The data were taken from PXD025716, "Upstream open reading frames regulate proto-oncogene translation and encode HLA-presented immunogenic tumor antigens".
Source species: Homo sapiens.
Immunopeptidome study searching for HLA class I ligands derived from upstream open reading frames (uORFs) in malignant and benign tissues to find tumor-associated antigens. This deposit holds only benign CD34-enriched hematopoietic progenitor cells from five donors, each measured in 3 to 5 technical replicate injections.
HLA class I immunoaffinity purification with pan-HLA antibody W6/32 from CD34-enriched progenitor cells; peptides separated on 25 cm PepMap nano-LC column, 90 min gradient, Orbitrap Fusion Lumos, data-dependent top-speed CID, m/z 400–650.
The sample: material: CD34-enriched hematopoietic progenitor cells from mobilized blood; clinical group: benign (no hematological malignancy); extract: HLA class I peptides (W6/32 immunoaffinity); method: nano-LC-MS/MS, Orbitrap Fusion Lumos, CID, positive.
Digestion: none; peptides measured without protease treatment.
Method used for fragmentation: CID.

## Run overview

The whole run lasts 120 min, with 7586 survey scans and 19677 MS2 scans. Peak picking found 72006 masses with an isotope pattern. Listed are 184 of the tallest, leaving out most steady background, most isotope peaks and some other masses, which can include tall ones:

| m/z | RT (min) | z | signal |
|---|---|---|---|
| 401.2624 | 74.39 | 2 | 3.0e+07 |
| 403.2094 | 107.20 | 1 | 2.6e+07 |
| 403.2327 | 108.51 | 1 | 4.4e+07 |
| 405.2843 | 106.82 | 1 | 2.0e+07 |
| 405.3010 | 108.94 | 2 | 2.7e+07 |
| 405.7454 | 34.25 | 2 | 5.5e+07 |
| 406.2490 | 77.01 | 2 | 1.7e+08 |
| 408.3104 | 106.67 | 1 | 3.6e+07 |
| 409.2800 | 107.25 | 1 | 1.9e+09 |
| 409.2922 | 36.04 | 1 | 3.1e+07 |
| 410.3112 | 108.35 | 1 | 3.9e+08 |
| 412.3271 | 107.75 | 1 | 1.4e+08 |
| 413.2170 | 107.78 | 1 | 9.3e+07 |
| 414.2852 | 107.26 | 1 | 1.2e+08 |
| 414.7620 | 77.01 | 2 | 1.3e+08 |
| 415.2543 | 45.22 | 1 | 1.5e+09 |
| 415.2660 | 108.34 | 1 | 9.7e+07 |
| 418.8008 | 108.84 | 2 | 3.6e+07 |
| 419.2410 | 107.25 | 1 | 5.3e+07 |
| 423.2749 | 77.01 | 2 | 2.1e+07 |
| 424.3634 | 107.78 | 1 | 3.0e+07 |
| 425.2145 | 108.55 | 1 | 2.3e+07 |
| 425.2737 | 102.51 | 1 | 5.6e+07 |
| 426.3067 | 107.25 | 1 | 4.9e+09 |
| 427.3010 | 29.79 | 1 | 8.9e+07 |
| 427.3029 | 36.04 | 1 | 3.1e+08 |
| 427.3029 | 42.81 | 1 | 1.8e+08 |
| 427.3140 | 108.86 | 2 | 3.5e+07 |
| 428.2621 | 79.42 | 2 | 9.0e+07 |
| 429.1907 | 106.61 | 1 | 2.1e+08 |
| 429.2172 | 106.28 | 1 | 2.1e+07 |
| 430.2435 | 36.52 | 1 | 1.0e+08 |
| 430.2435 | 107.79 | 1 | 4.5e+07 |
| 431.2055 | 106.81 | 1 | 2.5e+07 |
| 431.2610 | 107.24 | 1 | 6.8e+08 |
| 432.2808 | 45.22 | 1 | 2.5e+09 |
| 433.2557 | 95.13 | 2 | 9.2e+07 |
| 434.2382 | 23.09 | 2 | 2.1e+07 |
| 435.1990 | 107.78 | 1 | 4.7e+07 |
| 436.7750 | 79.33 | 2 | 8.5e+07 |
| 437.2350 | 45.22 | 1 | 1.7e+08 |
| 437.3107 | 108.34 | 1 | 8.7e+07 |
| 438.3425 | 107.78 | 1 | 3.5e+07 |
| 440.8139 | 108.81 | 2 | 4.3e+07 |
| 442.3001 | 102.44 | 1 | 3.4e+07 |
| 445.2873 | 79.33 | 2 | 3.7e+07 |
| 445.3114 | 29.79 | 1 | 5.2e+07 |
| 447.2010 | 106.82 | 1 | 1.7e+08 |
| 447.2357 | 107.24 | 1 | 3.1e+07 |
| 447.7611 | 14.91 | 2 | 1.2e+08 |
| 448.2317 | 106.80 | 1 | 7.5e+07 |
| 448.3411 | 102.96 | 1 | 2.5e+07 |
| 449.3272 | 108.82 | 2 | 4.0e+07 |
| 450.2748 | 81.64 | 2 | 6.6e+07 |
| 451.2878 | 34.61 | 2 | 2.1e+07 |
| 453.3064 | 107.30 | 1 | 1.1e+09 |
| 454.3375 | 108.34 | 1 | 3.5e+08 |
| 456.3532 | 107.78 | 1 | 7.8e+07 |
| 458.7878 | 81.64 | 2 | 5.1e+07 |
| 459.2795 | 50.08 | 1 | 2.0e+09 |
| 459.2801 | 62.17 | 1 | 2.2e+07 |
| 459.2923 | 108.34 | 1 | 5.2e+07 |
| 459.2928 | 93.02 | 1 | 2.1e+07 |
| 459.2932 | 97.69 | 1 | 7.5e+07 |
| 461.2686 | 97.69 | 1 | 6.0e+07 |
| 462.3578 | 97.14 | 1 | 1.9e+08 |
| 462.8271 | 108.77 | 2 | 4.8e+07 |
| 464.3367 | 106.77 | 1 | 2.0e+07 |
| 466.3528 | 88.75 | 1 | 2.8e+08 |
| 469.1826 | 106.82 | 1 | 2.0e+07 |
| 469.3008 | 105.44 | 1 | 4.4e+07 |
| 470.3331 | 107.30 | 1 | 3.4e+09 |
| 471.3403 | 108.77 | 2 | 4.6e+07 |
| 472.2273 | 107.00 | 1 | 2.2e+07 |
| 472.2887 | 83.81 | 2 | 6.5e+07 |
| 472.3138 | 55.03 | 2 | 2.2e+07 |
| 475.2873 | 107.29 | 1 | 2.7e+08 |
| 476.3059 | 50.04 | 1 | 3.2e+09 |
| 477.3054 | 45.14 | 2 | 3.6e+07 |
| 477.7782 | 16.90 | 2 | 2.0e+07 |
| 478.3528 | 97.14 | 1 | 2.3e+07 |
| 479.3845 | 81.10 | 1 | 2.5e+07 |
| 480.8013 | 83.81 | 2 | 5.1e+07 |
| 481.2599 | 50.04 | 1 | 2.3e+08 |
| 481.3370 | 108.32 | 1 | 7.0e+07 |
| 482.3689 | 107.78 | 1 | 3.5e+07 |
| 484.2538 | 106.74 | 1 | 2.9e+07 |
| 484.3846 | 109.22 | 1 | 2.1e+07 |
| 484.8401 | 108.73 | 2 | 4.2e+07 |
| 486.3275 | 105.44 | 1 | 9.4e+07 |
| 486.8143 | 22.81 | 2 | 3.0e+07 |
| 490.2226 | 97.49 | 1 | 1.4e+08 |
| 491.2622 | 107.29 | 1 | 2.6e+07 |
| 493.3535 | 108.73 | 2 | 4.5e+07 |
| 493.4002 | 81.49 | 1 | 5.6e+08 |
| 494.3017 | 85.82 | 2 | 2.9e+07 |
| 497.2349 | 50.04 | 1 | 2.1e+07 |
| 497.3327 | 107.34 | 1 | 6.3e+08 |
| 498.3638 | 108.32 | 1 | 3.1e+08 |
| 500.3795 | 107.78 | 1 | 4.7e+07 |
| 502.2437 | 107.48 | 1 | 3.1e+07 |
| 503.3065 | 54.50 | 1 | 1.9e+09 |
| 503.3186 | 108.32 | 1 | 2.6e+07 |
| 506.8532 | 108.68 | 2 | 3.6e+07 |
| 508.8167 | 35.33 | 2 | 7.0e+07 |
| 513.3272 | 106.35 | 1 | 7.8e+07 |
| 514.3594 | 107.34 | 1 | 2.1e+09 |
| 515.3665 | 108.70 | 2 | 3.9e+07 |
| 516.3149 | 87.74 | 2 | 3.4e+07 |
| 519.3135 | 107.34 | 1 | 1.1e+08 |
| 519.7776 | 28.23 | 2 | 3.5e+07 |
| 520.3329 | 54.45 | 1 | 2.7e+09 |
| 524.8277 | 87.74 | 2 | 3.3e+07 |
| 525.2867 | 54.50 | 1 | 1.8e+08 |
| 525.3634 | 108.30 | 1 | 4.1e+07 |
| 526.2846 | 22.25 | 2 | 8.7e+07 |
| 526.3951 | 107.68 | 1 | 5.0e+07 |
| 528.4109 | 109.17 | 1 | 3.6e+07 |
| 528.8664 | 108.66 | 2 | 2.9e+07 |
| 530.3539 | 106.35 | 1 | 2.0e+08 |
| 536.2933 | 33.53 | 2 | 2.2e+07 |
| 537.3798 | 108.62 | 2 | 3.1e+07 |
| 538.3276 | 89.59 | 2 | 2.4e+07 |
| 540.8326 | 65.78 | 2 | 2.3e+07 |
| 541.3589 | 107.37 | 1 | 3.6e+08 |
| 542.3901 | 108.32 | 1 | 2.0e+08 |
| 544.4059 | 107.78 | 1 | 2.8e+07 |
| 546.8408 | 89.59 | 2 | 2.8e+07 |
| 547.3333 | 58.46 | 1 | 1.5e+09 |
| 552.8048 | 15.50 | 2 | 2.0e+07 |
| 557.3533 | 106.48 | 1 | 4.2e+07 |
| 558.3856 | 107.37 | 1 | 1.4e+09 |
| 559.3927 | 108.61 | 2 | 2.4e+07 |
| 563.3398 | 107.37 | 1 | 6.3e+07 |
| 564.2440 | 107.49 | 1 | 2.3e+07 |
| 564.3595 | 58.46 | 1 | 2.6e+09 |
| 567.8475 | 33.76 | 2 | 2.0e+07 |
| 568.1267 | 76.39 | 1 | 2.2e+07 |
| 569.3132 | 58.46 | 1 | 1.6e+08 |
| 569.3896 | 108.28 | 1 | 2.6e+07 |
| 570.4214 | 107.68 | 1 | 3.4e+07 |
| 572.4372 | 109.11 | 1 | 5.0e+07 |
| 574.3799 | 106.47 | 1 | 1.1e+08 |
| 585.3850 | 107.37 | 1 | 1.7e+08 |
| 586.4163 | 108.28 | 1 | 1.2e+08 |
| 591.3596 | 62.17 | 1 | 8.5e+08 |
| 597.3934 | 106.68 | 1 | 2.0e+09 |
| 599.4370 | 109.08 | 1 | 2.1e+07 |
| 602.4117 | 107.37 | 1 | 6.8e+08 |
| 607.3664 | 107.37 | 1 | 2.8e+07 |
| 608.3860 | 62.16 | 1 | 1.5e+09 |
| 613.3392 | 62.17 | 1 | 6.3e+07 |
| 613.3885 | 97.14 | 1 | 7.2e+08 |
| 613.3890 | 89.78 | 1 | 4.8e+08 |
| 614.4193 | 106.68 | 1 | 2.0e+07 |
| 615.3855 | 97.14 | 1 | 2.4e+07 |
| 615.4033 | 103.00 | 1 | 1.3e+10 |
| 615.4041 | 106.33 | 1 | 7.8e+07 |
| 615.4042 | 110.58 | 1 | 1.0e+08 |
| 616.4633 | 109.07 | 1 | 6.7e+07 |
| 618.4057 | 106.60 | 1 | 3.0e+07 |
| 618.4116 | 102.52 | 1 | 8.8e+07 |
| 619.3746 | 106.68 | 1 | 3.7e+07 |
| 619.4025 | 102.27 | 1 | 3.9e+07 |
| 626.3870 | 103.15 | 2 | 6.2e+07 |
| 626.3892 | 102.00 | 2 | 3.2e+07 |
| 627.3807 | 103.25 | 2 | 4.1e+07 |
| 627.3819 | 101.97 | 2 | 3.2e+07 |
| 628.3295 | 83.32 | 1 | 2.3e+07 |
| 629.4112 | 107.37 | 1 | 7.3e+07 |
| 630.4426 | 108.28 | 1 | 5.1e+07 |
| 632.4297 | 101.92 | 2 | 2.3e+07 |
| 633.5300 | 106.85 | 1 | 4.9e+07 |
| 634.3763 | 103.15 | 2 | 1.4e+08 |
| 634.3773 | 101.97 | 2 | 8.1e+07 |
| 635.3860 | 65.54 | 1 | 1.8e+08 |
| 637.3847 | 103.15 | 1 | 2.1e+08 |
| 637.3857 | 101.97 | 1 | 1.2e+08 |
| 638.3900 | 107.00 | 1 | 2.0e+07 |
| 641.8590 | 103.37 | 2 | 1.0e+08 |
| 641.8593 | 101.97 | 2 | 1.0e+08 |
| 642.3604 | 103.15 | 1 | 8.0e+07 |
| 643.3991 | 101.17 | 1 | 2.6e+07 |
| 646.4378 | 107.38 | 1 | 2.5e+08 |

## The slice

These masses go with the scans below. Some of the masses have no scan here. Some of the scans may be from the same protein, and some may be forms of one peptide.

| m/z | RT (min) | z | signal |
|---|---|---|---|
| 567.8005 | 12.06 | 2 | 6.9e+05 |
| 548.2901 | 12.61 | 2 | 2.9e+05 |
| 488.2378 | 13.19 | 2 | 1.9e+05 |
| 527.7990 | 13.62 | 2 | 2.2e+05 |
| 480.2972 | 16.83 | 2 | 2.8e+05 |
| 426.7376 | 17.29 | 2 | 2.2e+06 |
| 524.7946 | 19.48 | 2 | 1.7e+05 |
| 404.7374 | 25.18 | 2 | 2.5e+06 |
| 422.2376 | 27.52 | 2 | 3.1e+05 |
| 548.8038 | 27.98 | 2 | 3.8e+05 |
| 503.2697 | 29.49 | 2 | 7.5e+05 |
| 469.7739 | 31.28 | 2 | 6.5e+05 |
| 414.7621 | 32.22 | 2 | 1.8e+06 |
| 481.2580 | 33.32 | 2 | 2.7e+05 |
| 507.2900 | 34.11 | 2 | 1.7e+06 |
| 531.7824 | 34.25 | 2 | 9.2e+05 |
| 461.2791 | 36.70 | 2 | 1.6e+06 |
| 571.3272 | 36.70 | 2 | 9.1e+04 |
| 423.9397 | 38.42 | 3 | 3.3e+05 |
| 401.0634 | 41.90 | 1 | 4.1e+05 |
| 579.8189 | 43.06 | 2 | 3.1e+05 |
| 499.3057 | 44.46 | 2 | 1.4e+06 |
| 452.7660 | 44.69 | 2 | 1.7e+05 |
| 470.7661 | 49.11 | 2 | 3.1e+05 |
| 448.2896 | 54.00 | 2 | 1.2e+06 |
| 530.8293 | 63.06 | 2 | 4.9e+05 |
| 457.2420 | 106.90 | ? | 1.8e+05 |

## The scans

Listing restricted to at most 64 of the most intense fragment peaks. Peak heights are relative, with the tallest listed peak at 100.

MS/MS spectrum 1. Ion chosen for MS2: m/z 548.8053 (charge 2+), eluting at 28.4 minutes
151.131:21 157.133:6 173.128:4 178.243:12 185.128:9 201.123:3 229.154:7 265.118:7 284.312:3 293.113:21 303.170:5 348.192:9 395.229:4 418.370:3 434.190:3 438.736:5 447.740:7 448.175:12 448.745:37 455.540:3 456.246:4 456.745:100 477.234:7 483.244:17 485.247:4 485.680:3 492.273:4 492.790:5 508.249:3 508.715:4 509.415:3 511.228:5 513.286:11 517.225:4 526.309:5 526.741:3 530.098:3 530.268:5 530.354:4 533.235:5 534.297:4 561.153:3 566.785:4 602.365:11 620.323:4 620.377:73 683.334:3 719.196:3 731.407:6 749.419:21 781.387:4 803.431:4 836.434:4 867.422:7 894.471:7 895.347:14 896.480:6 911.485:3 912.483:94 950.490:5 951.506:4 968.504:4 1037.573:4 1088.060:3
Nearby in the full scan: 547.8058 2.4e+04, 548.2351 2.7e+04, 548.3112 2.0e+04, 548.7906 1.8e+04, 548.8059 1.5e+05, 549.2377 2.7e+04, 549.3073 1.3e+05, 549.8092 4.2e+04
Call: AIYEPKTFK
Confidence in the match: almost certain, 99%
Also possible: nothing close
Fragment assignments: 157.133 -> a2; 185.128 -> b2; 265.118 -> YE-CO internal; 293.113 -> YE internal; 348.192 -> b3; 395.229 -> y3; 447.740 -> y7-H2O++; 456.246 -> EPKT internal; 456.745 -> y7++; 477.234 -> b4; 513.286 -> y8++; 602.365 -> y5-H2O; 620.377 -> y5; 731.407 -> y6-H2O; 749.419 -> y6; 803.431 -> b7; 894.471 -> y7-H2O; 912.483 -> y7; 950.490 -> b8

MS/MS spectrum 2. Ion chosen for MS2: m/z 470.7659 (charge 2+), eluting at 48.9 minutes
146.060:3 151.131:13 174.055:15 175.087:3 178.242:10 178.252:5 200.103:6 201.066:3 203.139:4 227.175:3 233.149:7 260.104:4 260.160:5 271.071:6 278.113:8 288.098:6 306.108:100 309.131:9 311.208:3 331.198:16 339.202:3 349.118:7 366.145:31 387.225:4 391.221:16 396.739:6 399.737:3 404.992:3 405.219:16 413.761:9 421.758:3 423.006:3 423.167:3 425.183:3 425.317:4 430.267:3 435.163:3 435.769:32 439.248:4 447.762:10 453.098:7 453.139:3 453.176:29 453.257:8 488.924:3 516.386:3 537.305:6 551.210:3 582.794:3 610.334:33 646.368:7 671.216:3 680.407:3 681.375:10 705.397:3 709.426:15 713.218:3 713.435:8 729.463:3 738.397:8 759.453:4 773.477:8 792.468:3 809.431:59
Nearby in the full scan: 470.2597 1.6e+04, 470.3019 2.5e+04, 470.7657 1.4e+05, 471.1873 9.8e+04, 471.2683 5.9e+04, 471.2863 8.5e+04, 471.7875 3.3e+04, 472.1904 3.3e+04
Call: YPHLVAGAL
Confidence in the match: almost certain, 99%
Also possible: nothing close
Fragment assignments: 200.103 -> AGA internal; 203.139 -> y2; 260.160 -> y3; 331.198 -> y4; 405.219 -> b8++; 430.267 -> y5; 610.334 -> b5; 680.407 -> y7; 681.375 -> b6; 738.397 -> b7; 809.431 -> b8

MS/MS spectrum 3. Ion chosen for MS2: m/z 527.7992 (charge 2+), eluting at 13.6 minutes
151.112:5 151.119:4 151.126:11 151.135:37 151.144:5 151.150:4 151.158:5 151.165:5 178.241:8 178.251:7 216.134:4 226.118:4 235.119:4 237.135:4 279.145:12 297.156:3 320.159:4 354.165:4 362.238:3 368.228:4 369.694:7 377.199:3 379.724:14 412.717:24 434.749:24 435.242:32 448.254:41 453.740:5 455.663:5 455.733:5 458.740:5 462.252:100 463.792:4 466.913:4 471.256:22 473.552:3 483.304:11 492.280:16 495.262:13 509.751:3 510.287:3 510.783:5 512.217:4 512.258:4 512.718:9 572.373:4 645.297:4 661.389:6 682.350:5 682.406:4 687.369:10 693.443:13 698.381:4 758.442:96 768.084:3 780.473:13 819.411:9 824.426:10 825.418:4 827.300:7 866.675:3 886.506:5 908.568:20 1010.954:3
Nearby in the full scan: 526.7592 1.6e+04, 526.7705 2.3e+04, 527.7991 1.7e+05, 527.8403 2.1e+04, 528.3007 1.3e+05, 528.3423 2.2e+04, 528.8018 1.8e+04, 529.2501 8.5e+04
Call: APQPHRHVL
Confidence in the match: almost certain, 99%
Also possible: nothing close
Fragment assignments: 226.118 -> PQ internal; 235.119 -> PH internal; 237.135 -> HV internal; 279.145 -> b3-H2O; 297.156 -> b3; 368.228 -> y3; 379.724 -> y6++; 412.717 -> b7++; 435.242 -> y7-NH3++; 453.740 -> b8-NH3++; 462.252 -> b8++; 492.280 -> y8++; 661.389 -> y5; 687.369 -> b6; 758.442 -> y6; 824.426 -> b7; 886.506 -> y7

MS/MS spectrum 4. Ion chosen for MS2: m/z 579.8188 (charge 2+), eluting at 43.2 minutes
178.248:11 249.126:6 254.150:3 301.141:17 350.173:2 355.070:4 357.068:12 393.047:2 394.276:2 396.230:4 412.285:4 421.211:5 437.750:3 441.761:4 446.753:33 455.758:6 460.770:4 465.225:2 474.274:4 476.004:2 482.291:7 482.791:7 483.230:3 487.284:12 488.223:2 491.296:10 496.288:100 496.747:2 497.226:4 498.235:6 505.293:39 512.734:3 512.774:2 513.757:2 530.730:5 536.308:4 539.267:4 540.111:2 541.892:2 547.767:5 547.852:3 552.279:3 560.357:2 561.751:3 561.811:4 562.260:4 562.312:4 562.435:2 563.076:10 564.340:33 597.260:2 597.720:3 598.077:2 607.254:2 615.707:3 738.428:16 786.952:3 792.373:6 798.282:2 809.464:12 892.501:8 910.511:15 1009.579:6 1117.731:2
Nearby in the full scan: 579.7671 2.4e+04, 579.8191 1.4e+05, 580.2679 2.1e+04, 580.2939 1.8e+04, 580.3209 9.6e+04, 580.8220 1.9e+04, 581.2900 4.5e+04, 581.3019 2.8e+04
Call: TPRGGVGIATVM
Confidence in the match: highly likely, 90%
Also possible: nothing close
Fragment assignments: 249.126 -> y2; 350.173 -> y3; 396.230 -> b9-H2O++; 421.211 -> y4; 446.753 -> b10-H2O++; 455.758 -> b10++; 496.288 -> b11-H2O++; 505.293 -> b11++; 738.428 -> b8; 809.464 -> b9; 892.501 -> b10-H2O; 910.511 -> b10; 1009.579 -> b11

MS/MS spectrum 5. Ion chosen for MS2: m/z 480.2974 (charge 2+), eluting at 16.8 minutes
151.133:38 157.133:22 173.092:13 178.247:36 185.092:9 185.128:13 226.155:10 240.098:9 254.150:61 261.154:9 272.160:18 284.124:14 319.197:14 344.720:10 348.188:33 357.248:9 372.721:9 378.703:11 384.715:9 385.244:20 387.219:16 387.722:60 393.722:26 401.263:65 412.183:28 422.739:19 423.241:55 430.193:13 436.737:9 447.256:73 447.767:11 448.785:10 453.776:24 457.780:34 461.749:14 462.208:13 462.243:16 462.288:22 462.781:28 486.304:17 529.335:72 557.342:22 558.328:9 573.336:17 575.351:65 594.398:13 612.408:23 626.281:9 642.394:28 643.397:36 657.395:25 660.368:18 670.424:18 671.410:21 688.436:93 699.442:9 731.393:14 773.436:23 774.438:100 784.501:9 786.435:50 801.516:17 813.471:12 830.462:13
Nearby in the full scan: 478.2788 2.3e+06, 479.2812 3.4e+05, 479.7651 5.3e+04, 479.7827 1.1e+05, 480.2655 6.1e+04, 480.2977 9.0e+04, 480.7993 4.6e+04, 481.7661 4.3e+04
Call: GTILKVSNK
Confidence in the match: almost certain, 99%
Also possible: nothing close
Fragment assignments: 254.150 -> b3-H2O; 261.154 -> y2; 272.160 -> b3; 344.720 -> y6++; 348.188 -> y3; 357.248 -> a4; 385.244 -> b4; 401.263 -> y7++; 447.256 -> y4; 557.342 -> y5-H2O; 558.328 -> y5-NH3; 575.351 -> y5; 594.398 -> b6-H2O; 612.408 -> b6; 670.424 -> y6-H2O; 671.410 -> y6-NH3; 688.436 -> y6; 699.442 -> b7; 801.516 -> y7
Looks chimeric with: ATEQPLTAK (2+), giving 173.092 -> b2; 319.197 -> y3; 430.193 -> b4; 529.335 -> y5; 657.395 -> y6; 786.435 -> y7

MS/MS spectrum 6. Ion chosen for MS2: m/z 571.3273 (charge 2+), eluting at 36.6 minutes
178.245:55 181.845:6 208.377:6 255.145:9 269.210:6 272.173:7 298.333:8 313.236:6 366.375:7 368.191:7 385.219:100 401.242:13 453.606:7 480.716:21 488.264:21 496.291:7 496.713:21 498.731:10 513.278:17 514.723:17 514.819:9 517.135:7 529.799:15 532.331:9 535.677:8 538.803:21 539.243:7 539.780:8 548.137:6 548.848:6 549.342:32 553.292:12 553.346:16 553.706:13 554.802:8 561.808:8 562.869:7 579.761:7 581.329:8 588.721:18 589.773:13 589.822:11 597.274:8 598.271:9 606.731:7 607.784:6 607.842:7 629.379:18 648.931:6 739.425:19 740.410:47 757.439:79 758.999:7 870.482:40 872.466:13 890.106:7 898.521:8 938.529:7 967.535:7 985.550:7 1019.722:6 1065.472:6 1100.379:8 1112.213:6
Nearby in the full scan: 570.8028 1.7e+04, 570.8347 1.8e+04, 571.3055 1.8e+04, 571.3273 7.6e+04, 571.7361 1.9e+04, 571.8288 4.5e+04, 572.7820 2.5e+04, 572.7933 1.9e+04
Call: RLDQPFIPR
Confidence in the match: almost certain, 99%
Also possible: nothing close
Fragment assignments: 255.145 -> y2-NH3; 272.173 -> y2; 368.191 -> b3-NH3; 385.219 -> b3; 513.278 -> b4; 532.331 -> y4; 629.379 -> y5; 740.410 -> y6-NH3; 757.439 -> y6; 870.482 -> b7; 872.466 -> y7; 967.535 -> b8; 985.550 -> y8

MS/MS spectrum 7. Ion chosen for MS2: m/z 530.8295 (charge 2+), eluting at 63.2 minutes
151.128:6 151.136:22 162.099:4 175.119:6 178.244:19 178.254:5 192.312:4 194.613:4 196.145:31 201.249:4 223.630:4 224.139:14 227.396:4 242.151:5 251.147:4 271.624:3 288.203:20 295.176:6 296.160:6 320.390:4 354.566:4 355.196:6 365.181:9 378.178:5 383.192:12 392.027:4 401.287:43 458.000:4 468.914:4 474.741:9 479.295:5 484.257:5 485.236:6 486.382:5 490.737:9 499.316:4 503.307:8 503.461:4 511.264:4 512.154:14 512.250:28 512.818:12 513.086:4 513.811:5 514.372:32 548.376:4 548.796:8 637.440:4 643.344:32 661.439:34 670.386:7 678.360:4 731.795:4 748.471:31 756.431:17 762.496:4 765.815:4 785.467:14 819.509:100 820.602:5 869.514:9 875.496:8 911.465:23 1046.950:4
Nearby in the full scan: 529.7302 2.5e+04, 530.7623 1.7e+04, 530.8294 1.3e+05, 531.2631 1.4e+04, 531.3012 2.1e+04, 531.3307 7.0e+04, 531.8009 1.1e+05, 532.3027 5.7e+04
Call: QIASFILLR
Confidence in the match: almost certain, 99%
Also possible: nothing close
Fragment assignments: 175.119 -> y1; 224.139 -> b2-H2O; 242.151 -> b2; 288.203 -> y2; 295.176 -> b3-H2O; 296.160 -> b3-NH3; 383.192 -> b4-NH3; 401.287 -> y3; 514.372 -> y4; 643.344 -> b6-NH3; 661.439 -> y5; 748.471 -> y6; 756.431 -> b7-NH3; 819.509 -> y7; 869.514 -> b8-NH3

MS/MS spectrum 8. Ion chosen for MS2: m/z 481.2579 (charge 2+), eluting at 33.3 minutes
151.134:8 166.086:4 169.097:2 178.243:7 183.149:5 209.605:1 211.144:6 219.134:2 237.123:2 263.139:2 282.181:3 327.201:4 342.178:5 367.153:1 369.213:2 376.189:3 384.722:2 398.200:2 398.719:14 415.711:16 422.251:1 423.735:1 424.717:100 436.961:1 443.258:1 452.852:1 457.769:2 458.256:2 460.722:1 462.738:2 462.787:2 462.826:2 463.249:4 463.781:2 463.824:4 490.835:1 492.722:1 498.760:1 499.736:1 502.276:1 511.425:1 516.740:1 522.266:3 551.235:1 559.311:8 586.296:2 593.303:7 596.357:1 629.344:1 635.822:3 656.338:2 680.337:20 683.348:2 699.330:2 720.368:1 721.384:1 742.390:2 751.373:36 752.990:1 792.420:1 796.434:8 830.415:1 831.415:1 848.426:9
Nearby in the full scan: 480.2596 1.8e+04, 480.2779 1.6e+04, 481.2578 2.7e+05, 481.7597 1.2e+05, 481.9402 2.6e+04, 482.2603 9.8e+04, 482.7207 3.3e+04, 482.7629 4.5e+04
Call: LPASAREAF
Confidence in the match: almost certain, 99%
Also possible: nothing close
Fragment assignments: 166.086 -> y1; 169.097 -> PA internal; 183.149 -> a2; 211.144 -> b2; 237.123 -> y2; 282.181 -> b3; 369.213 -> b4; 376.189 -> y7++; 398.719 -> b8++; 415.711 -> y8-H2O++; 424.717 -> y8++; 522.266 -> y4; 593.303 -> y5; 596.357 -> b6; 680.337 -> y6; 751.373 -> y7; 796.434 -> b8; 830.415 -> y8-H2O; 831.415 -> y8-H2O M+1; 848.426 -> y8

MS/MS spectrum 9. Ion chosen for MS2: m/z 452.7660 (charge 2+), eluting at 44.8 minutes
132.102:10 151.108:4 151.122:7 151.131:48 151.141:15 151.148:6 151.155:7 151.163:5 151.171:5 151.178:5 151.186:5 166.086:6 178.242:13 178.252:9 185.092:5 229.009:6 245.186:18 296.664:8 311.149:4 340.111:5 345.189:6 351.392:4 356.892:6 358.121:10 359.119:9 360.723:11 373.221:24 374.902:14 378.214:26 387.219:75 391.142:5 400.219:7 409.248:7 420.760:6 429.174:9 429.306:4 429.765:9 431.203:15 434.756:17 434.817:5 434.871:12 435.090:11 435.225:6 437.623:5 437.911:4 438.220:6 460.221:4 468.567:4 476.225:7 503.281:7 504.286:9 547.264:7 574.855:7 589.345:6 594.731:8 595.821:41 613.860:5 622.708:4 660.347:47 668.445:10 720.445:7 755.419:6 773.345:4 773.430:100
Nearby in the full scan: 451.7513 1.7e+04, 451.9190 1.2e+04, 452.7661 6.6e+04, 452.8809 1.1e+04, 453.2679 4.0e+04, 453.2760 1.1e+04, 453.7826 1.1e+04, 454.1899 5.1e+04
Call: SPGPHALLL
Confidence in the match: almost certain, 99%
Also possible: nothing close
Fragment assignments: 132.102 -> y1; 185.092 -> b2; 245.186 -> y2; 360.723 -> y7++; 378.214 -> b8-H2O++; 387.219 -> b8++; 409.248 -> y8++; 429.306 -> y4; 476.225 -> b5; 547.264 -> b6; 660.347 -> b7; 720.445 -> y7; 755.419 -> b8-H2O; 773.430 -> b8

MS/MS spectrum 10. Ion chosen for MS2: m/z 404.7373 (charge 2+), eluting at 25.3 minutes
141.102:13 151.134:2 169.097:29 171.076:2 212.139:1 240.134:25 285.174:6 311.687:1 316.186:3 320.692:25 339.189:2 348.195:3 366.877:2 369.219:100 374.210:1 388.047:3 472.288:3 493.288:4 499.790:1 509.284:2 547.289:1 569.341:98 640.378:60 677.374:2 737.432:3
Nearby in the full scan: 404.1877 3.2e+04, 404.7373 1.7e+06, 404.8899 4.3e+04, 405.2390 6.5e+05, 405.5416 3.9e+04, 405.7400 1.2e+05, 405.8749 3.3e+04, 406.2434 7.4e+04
Call: APAPRPSL
Confidence in the match: almost certain, 99%
Also possible: nothing close
Fragment assignments: 141.102 -> a2; 169.097 -> b2; 212.139 -> a3; 240.134 -> b3; 285.174 -> y5++; 311.687 -> y6-H2O++; 316.186 -> y3; 320.692 -> y6++; 339.189 -> b7++; 369.219 -> y7++; 472.288 -> y4; 493.288 -> b5; 569.341 -> y5; 640.378 -> y6; 677.374 -> b7; 737.432 -> y7

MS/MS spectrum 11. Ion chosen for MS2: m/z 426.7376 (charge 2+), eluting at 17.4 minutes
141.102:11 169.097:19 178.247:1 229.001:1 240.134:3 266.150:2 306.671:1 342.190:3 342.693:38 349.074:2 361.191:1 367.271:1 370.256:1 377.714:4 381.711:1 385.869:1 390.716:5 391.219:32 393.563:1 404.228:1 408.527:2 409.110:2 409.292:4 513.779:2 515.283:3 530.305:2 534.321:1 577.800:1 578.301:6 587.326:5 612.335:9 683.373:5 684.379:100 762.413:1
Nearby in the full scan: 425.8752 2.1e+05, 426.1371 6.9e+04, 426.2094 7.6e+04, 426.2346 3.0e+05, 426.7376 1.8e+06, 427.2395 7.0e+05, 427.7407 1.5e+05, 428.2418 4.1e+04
Call: APPGGRANI
Confidence in the match: highly likely, 95%
Also possible: nothing close
Fragment assignments: 141.102 -> a2; 169.097 -> b2; 266.150 -> b3; 342.190 -> RAN internal; 342.693 -> y7++; 361.191 -> b8++; 391.219 -> y8++; 530.305 -> y5; 587.326 -> y6; 684.379 -> y7

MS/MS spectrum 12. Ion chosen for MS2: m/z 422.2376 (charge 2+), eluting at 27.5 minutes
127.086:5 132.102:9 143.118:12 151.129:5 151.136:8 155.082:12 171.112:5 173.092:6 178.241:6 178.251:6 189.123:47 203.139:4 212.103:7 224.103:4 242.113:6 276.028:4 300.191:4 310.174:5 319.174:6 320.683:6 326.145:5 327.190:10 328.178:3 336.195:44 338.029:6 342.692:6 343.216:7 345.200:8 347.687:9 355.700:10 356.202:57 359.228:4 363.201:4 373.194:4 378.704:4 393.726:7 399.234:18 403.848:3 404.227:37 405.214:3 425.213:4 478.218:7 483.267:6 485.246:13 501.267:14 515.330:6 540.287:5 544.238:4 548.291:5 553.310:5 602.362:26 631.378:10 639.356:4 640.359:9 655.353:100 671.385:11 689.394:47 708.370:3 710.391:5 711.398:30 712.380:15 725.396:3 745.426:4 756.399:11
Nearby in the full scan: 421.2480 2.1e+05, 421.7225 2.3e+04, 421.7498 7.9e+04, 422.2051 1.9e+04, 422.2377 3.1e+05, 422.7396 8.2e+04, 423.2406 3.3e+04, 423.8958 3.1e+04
Call: GPSSRGIGL
Confidence in the match: almost certain, 99%
Also possible: nothing close
Fragment assignments: 127.086 -> a2; 132.102 -> y1; 155.082 -> b2; 171.112 -> y2-H2O; 189.123 -> y2; 224.103 -> b3-H2O; 242.113 -> b3; 319.174 -> b7-H2O++; 328.178 -> b7++; 336.195 -> y7-H2O++; 345.200 -> y7++; 347.687 -> b8-H2O++; 359.228 -> y4; 393.726 -> y8++; 485.246 -> b5; 515.330 -> y5; 602.362 -> y6; 655.353 -> b7; 671.385 -> y7-H2O; 689.394 -> y7; 712.380 -> b8

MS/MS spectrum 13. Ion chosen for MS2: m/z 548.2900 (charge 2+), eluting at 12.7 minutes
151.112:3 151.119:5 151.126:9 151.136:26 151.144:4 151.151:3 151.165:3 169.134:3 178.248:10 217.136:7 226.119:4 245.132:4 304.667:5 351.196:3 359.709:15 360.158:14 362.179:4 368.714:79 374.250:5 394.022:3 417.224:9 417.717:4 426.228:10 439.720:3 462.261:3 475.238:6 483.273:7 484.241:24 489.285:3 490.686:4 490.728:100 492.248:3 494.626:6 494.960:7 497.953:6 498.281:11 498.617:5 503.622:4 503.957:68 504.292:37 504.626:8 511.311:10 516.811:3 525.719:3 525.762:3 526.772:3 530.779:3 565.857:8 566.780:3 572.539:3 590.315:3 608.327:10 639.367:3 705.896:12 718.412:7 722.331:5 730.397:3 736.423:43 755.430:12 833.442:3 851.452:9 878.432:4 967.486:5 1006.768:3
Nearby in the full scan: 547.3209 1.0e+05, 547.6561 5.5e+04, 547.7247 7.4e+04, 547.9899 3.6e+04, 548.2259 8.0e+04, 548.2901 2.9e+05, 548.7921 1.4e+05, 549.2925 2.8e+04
Call: IMDPQHRAK
Confidence in the match: almost certain, 99%
Also possible: nothing close
Fragment assignments: 217.136 -> a2; 245.132 -> b2; 360.158 -> b3; 368.714 -> y6++; 374.250 -> y3; 417.224 -> y7-H2O++; 417.717 -> y7-NH3++; 426.228 -> y7++; 439.720 -> b7++; 475.238 -> b8++; 511.311 -> y4; 590.315 -> PQHRA internal; 639.367 -> y5; 722.331 -> b6; 736.423 -> y6; 833.442 -> y7-H2O; 851.452 -> y7; 878.432 -> b7

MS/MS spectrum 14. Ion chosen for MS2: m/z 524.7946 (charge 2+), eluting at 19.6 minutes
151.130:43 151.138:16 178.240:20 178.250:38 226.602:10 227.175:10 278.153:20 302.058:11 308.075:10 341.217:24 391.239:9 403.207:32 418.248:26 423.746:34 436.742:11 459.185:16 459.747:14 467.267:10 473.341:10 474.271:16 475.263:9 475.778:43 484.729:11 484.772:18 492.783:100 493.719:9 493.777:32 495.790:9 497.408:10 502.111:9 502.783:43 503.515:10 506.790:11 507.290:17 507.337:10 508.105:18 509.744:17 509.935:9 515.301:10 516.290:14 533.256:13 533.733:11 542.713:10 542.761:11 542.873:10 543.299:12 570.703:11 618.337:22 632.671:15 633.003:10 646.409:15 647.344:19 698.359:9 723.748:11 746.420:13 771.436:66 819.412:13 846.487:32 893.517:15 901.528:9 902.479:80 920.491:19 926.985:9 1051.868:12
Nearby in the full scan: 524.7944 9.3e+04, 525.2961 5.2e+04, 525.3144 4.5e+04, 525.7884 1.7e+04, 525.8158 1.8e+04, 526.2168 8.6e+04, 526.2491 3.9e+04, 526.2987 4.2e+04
Call: TTAERVLMK
Confidence in the match: almost certain, 99%
Also possible: nothing close
Fragment assignments: 278.153 -> y2; 391.239 -> y3; 423.746 -> y7++; 474.271 -> y8++; 646.409 -> y5; 771.436 -> b7; 846.487 -> y7; 902.479 -> b8

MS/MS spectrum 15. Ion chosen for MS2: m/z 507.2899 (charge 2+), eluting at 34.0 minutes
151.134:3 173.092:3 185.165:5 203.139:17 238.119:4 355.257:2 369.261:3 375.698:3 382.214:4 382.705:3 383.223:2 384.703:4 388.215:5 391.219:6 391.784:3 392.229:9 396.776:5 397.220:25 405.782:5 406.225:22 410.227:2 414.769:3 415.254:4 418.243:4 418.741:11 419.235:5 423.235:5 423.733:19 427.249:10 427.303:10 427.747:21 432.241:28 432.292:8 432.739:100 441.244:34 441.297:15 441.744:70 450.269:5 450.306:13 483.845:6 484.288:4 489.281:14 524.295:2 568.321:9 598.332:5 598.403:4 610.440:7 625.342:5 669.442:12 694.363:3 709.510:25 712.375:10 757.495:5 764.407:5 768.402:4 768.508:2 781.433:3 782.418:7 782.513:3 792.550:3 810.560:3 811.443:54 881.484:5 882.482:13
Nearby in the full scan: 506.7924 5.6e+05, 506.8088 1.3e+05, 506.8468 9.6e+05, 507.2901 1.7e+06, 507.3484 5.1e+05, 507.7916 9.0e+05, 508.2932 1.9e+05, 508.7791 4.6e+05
Call: TPRGGVGSVAL
Confidence in the match: almost certain, 99%
Also possible: nothing close
Fragment assignments: 203.139 -> y2; 397.220 -> b9-H2O++; 406.225 -> b9++; 432.739 -> b10-H2O++; 441.744 -> b10++; 524.295 -> PRGGVG internal; 568.321 -> b6; 625.342 -> b7; 694.363 -> b8-H2O; 712.375 -> b8; 811.443 -> b9; 882.482 -> b10
Looks chimeric with: LPRGSSPSVL (2+), giving 415.254 -> y4; 598.332 -> b6; 782.418 -> b8; 881.484 -> b9

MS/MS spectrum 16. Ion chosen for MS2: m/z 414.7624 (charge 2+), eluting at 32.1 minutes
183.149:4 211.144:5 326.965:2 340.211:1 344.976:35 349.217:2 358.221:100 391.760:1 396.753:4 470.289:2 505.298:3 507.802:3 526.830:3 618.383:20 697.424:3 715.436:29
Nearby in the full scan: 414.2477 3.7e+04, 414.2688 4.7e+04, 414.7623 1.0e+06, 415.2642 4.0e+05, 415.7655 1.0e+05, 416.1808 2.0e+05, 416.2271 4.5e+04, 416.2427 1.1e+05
Call: IPLKGSTL
Confidence in the match: highly likely, 90%
Also possible: IPLKTKE - less likely, 5%
More than one sequence is compatible with the scan.
Fragment assignments for the leading candidate: 183.149 -> a2; 211.144 -> b2; 340.211 -> b7-H2O++; 349.217 -> b7++; 358.221 -> y7++; 505.298 -> y5; 618.383 -> y6; 697.424 -> b7; 715.436 -> y7

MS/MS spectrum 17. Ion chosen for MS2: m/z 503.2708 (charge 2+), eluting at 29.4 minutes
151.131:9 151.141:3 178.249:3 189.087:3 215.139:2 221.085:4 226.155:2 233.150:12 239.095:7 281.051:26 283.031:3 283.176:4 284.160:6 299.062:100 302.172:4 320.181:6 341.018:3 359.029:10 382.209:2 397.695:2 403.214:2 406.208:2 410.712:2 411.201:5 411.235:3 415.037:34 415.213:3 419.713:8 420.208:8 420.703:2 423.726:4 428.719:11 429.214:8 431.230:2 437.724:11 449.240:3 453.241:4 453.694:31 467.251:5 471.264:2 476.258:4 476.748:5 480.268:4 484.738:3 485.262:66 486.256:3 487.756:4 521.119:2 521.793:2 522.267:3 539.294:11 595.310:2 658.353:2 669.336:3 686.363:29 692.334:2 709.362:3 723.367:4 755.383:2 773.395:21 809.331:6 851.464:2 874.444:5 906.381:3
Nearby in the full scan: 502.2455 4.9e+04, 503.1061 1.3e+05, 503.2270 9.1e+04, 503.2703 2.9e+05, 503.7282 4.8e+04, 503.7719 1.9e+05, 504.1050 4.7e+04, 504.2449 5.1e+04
Call: GPKQQFSTL
Confidence in the match: almost certain, 99%
Also possible: nothing close
Fragment assignments: 215.139 -> y2-H2O; 233.150 -> y2; 283.176 -> b3; 302.172 -> y3-H2O; 320.181 -> y3; 411.235 -> b4; 428.719 -> b8-H2O++; 429.214 -> b8-NH3++; 437.724 -> b8++; 449.240 -> y4-H2O; 467.251 -> y4; 522.267 -> b5-NH3; 539.294 -> b5; 595.310 -> y5; 669.336 -> b6-NH3; 686.363 -> b6; 723.367 -> y6; 755.383 -> b7-H2O; 773.395 -> b7; 851.464 -> y7; 874.444 -> b8

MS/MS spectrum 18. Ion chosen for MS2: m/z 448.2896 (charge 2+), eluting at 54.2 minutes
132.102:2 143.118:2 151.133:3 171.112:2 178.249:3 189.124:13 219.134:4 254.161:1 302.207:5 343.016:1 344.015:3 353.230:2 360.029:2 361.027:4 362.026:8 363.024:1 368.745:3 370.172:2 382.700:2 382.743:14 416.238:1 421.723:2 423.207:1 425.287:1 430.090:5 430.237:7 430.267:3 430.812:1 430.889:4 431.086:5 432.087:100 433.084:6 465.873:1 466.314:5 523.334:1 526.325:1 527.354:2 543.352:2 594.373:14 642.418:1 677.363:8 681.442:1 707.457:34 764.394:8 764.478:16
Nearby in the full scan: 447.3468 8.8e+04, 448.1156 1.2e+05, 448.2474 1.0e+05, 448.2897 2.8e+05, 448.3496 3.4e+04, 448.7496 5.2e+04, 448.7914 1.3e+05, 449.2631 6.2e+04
Call: RPVIGALGL
Confidence in the match: almost certain, 99%
Also possible: nothing close
Fragment assignments: 132.102 -> y1; 171.112 -> y2-H2O; 189.124 -> y2; 254.161 -> b2; 302.207 -> y3; 353.230 -> b3; 382.743 -> b8++; 430.267 -> y5; 466.314 -> b4; 523.334 -> b5; 543.352 -> y6; 594.373 -> b6; 642.418 -> y7; 707.457 -> b7; 764.478 -> b8

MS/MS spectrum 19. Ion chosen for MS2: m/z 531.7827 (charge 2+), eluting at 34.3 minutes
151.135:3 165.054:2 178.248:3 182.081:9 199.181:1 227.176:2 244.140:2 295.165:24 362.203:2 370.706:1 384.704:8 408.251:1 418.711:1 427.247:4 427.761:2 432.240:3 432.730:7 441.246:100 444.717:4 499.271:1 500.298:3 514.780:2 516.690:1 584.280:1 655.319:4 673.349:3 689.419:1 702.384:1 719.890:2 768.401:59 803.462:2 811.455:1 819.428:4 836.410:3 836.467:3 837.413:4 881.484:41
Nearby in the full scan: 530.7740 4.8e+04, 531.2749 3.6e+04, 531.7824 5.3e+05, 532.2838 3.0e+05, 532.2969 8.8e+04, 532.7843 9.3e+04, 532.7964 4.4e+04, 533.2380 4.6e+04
Call: SRPENAIIY
Confidence in the match: almost certain, 99%
Also possible: nothing close
Fragment assignments: 182.081 -> y1; 199.181 -> II-CO internal; 227.176 -> II internal; 244.140 -> b2; 295.165 -> y2; 384.704 -> b7++; 408.251 -> y3; 432.240 -> b8-H2O++; 432.730 -> b8-NH3++; 441.246 -> b8++; 584.280 -> b5; 655.319 -> b6; 768.401 -> b7; 819.428 -> y7; 881.484 -> b8

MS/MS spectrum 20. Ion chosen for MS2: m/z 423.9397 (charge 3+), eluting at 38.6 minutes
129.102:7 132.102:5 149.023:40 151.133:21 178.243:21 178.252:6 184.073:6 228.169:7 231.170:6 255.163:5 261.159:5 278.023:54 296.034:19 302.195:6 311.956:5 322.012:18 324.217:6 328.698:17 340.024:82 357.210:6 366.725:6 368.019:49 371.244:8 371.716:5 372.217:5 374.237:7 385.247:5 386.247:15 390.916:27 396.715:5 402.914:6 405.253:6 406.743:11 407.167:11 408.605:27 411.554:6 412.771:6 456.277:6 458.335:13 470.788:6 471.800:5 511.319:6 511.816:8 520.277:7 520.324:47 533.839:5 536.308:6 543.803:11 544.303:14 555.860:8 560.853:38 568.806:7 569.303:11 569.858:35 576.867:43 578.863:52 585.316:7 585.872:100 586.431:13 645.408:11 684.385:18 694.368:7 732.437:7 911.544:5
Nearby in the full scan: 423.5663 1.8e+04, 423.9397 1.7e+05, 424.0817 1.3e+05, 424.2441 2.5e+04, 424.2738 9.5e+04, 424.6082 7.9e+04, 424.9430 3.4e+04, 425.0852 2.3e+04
Call: VPRSPFKVKVL
Confidence in the match: almost certain, 99%
Also possible: nothing close
Fragment assignments: 132.102 -> y1; 231.170 -> y2; 390.916 -> y10+++; 406.743 -> b7++; 456.277 -> b8++; 458.335 -> y4; 511.319 -> b9-H2O++; 511.816 -> b9-NH3++; 520.324 -> b9++; 560.853 -> b10-H2O++; 569.858 -> b10++; 576.867 -> y10-H2O++; 585.316 -> PRSPF internal; 585.872 -> y10++; 586.431 -> y5; 684.385 -> b6; 911.544 -> b8

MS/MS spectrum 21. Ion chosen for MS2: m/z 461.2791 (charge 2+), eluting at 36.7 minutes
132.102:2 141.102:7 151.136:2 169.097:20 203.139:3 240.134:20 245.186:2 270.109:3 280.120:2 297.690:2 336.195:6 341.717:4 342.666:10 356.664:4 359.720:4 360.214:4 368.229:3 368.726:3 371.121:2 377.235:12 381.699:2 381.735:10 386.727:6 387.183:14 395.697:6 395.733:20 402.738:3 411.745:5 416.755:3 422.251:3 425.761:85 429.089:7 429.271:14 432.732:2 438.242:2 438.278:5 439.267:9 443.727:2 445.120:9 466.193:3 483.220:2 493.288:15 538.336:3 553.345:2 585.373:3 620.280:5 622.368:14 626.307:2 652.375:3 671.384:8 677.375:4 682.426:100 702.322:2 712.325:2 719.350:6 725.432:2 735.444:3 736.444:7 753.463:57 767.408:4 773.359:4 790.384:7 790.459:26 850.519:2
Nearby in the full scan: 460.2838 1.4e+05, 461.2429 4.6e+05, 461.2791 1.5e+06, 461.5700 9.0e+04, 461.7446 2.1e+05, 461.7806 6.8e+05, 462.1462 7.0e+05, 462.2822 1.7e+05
Against scan 10, this peptide measures about 113.08 Da heavier. Shared peaks include scan 10's b2, b3, b5 and b7. Shifted by that mass, divided by the ion's charge: scan 10's b7++ to 395.733 (b8++ here), y3 to 429.271 (y4 here), y4 to 585.373 (y5 here), y5 to 682.426 (y6 here), y5++ to 341.717 (y6++ here).
Call: APAPRPSLL
Confidence in the match: almost certain, 99%
Also possible: nothing close
Fragment assignments: 132.102 -> y1; 141.102 -> a2; 169.097 -> b2; 240.134 -> b3; 245.186 -> y2; 341.717 -> y6++; 368.229 -> y7-H2O++; 368.726 -> y7-NH3++; 377.235 -> y7++; 386.727 -> b8-H2O++; 395.733 -> b8++; 416.755 -> y8-H2O++; 422.251 -> PAPR internal; 425.761 -> y8++; 429.271 -> y4; 493.288 -> b5; 585.373 -> y5; 677.375 -> b7; 682.426 -> y6; 753.463 -> y7; 790.459 -> b8; 850.519 -> y8
Looks chimeric with: GPDNVHVAL (2+), giving 203.139 -> y2; 270.109 -> b3; 439.267 -> y4; 483.220 -> b5; 538.336 -> y5; 620.280 -> b6; 652.375 -> y6; 719.350 -> b7; 767.408 -> y7; 790.384 -> b8

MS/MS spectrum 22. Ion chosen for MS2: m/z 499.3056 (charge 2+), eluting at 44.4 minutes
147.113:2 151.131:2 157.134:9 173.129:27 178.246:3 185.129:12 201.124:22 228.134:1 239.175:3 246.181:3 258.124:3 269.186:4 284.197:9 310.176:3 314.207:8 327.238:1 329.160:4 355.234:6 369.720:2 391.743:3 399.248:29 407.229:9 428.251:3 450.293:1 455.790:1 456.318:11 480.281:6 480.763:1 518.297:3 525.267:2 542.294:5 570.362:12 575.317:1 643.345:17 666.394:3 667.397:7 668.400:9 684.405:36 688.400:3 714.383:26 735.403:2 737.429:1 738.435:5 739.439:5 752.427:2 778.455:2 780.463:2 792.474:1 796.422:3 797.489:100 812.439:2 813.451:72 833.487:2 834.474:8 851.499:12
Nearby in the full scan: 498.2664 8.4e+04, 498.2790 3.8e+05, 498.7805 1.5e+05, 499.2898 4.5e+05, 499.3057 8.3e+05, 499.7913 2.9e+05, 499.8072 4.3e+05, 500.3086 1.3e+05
Call: SILNNPIVK
Confidence in the match: almost certain, 99%
Also possible: nothing close
Fragment assignments: 147.113 -> y1; 173.129 -> a2; 201.124 -> b2; 228.134 -> LN internal; 246.181 -> y2; 314.207 -> b3; 399.248 -> y7++; 428.251 -> b4; 455.790 -> y8++; 456.318 -> y4; 525.267 -> b5-NH3; 542.294 -> b5; 570.362 -> y5; 684.405 -> y6; 735.403 -> b7-NH3; 752.427 -> b7; 780.463 -> y7-NH3; 797.489 -> y7; 833.487 -> b8-H2O; 834.474 -> b8-NH3; 851.499 -> b8

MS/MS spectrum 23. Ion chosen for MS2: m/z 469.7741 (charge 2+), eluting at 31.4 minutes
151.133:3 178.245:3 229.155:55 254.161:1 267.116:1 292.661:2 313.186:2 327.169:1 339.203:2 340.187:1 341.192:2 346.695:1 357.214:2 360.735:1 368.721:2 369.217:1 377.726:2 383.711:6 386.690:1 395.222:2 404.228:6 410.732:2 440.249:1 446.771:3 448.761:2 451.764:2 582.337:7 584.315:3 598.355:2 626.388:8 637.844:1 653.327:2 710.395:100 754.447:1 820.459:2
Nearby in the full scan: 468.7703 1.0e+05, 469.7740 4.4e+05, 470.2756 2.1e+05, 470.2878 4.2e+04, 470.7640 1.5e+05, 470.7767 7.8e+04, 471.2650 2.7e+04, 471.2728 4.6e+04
Call: SPRAGLQPL
Confidence in the match: almost certain, 99%
Also possible: nothing close
Fragment assignments: 229.155 -> y2; 254.161 -> PR internal; 339.203 -> y3-H2O; 340.187 -> y3-NH3; 341.192 -> b3; 346.695 -> b7-H2O++; 357.214 -> y3; 369.217 -> y7-NH3++; 377.726 -> y7++; 395.222 -> b8-H2O++; 404.228 -> b8++; 582.337 -> b6; 598.355 -> y6; 710.395 -> b7; 754.447 -> y7

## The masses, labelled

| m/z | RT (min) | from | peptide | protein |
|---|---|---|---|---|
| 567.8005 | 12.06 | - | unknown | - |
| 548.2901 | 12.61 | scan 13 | IMDPQHRAK | SASH3 |
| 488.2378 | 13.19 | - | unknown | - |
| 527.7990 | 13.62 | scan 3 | APQPHRHVL | LRBA |
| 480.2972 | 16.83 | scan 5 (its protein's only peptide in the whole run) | GTILKVSNK | KAT6A (rests on one peptide) |
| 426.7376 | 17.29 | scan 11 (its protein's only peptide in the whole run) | APPGGRANI | DPYSL2 (rests on one peptide) |
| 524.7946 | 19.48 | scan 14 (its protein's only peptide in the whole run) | TTAERVLMK | YTHDC2 (rests on one peptide) |
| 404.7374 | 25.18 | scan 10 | APAPRPSL | DHX38 |
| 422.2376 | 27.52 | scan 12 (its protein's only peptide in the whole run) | GPSSRGIGL | DERPC (rests on one peptide) |
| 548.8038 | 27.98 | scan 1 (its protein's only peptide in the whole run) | AIYEPKTFK | MRPL20 (rests on one peptide) |
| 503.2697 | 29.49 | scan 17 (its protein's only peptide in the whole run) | GPKQQFSTL | QSER1 (rests on one peptide) |
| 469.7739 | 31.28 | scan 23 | SPRAGLQPL | FAM117A |
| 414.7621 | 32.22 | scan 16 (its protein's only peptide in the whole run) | IPLKGSTL | PLEK (rests on one peptide) |
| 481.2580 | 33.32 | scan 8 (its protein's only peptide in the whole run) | LPASAREAF | CHST12 (rests on one peptide) |
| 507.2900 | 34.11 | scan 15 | TPRGGVGSVAL | KLHL8 |
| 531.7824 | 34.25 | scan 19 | SRPENAIIY | TKT |
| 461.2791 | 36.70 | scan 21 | APAPRPSLL | DHX38 |
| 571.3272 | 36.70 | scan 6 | RLDQPFIPR | KIF18B |
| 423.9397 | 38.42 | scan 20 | VPRSPFKVKVL | FLNA |
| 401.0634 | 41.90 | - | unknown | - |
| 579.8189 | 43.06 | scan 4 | TPRGGVGIATVM | KLHL8 |
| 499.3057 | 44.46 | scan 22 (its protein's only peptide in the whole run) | SILNNPIVK | ZNF326 (rests on one peptide) |
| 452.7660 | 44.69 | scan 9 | SPGPHALLL | GIMAP4 |
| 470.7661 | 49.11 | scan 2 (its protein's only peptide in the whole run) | YPHLVAGAL | DPP7 (rests on one peptide) |
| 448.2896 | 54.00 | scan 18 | RPVIGALGL | PNPLA2 |
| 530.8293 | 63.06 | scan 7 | QIASFILLR | GIMAP4 |
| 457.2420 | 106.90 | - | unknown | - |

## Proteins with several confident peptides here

- Scans 4 and 15: 2 peptides of Kelch-like protein 8 (KLHL8, Q9P2G9). These scans cover residues 448-458 and 542-553 of its 620 residues.
- Scans 7 and 9: 2 peptides of GTPase IMAP family member 4 (GIMAP4, Q9NUV9). These scans cover residues 111-119 and 316-324 of its 329 residues.
- Scans 10 and 21: 2 peptides of Pre-mRNA-splicing factor ATP-dependent RNA helicase PRP16 (DHX38, Q92620). These scans cover residues 41-49 of its 1227 residues.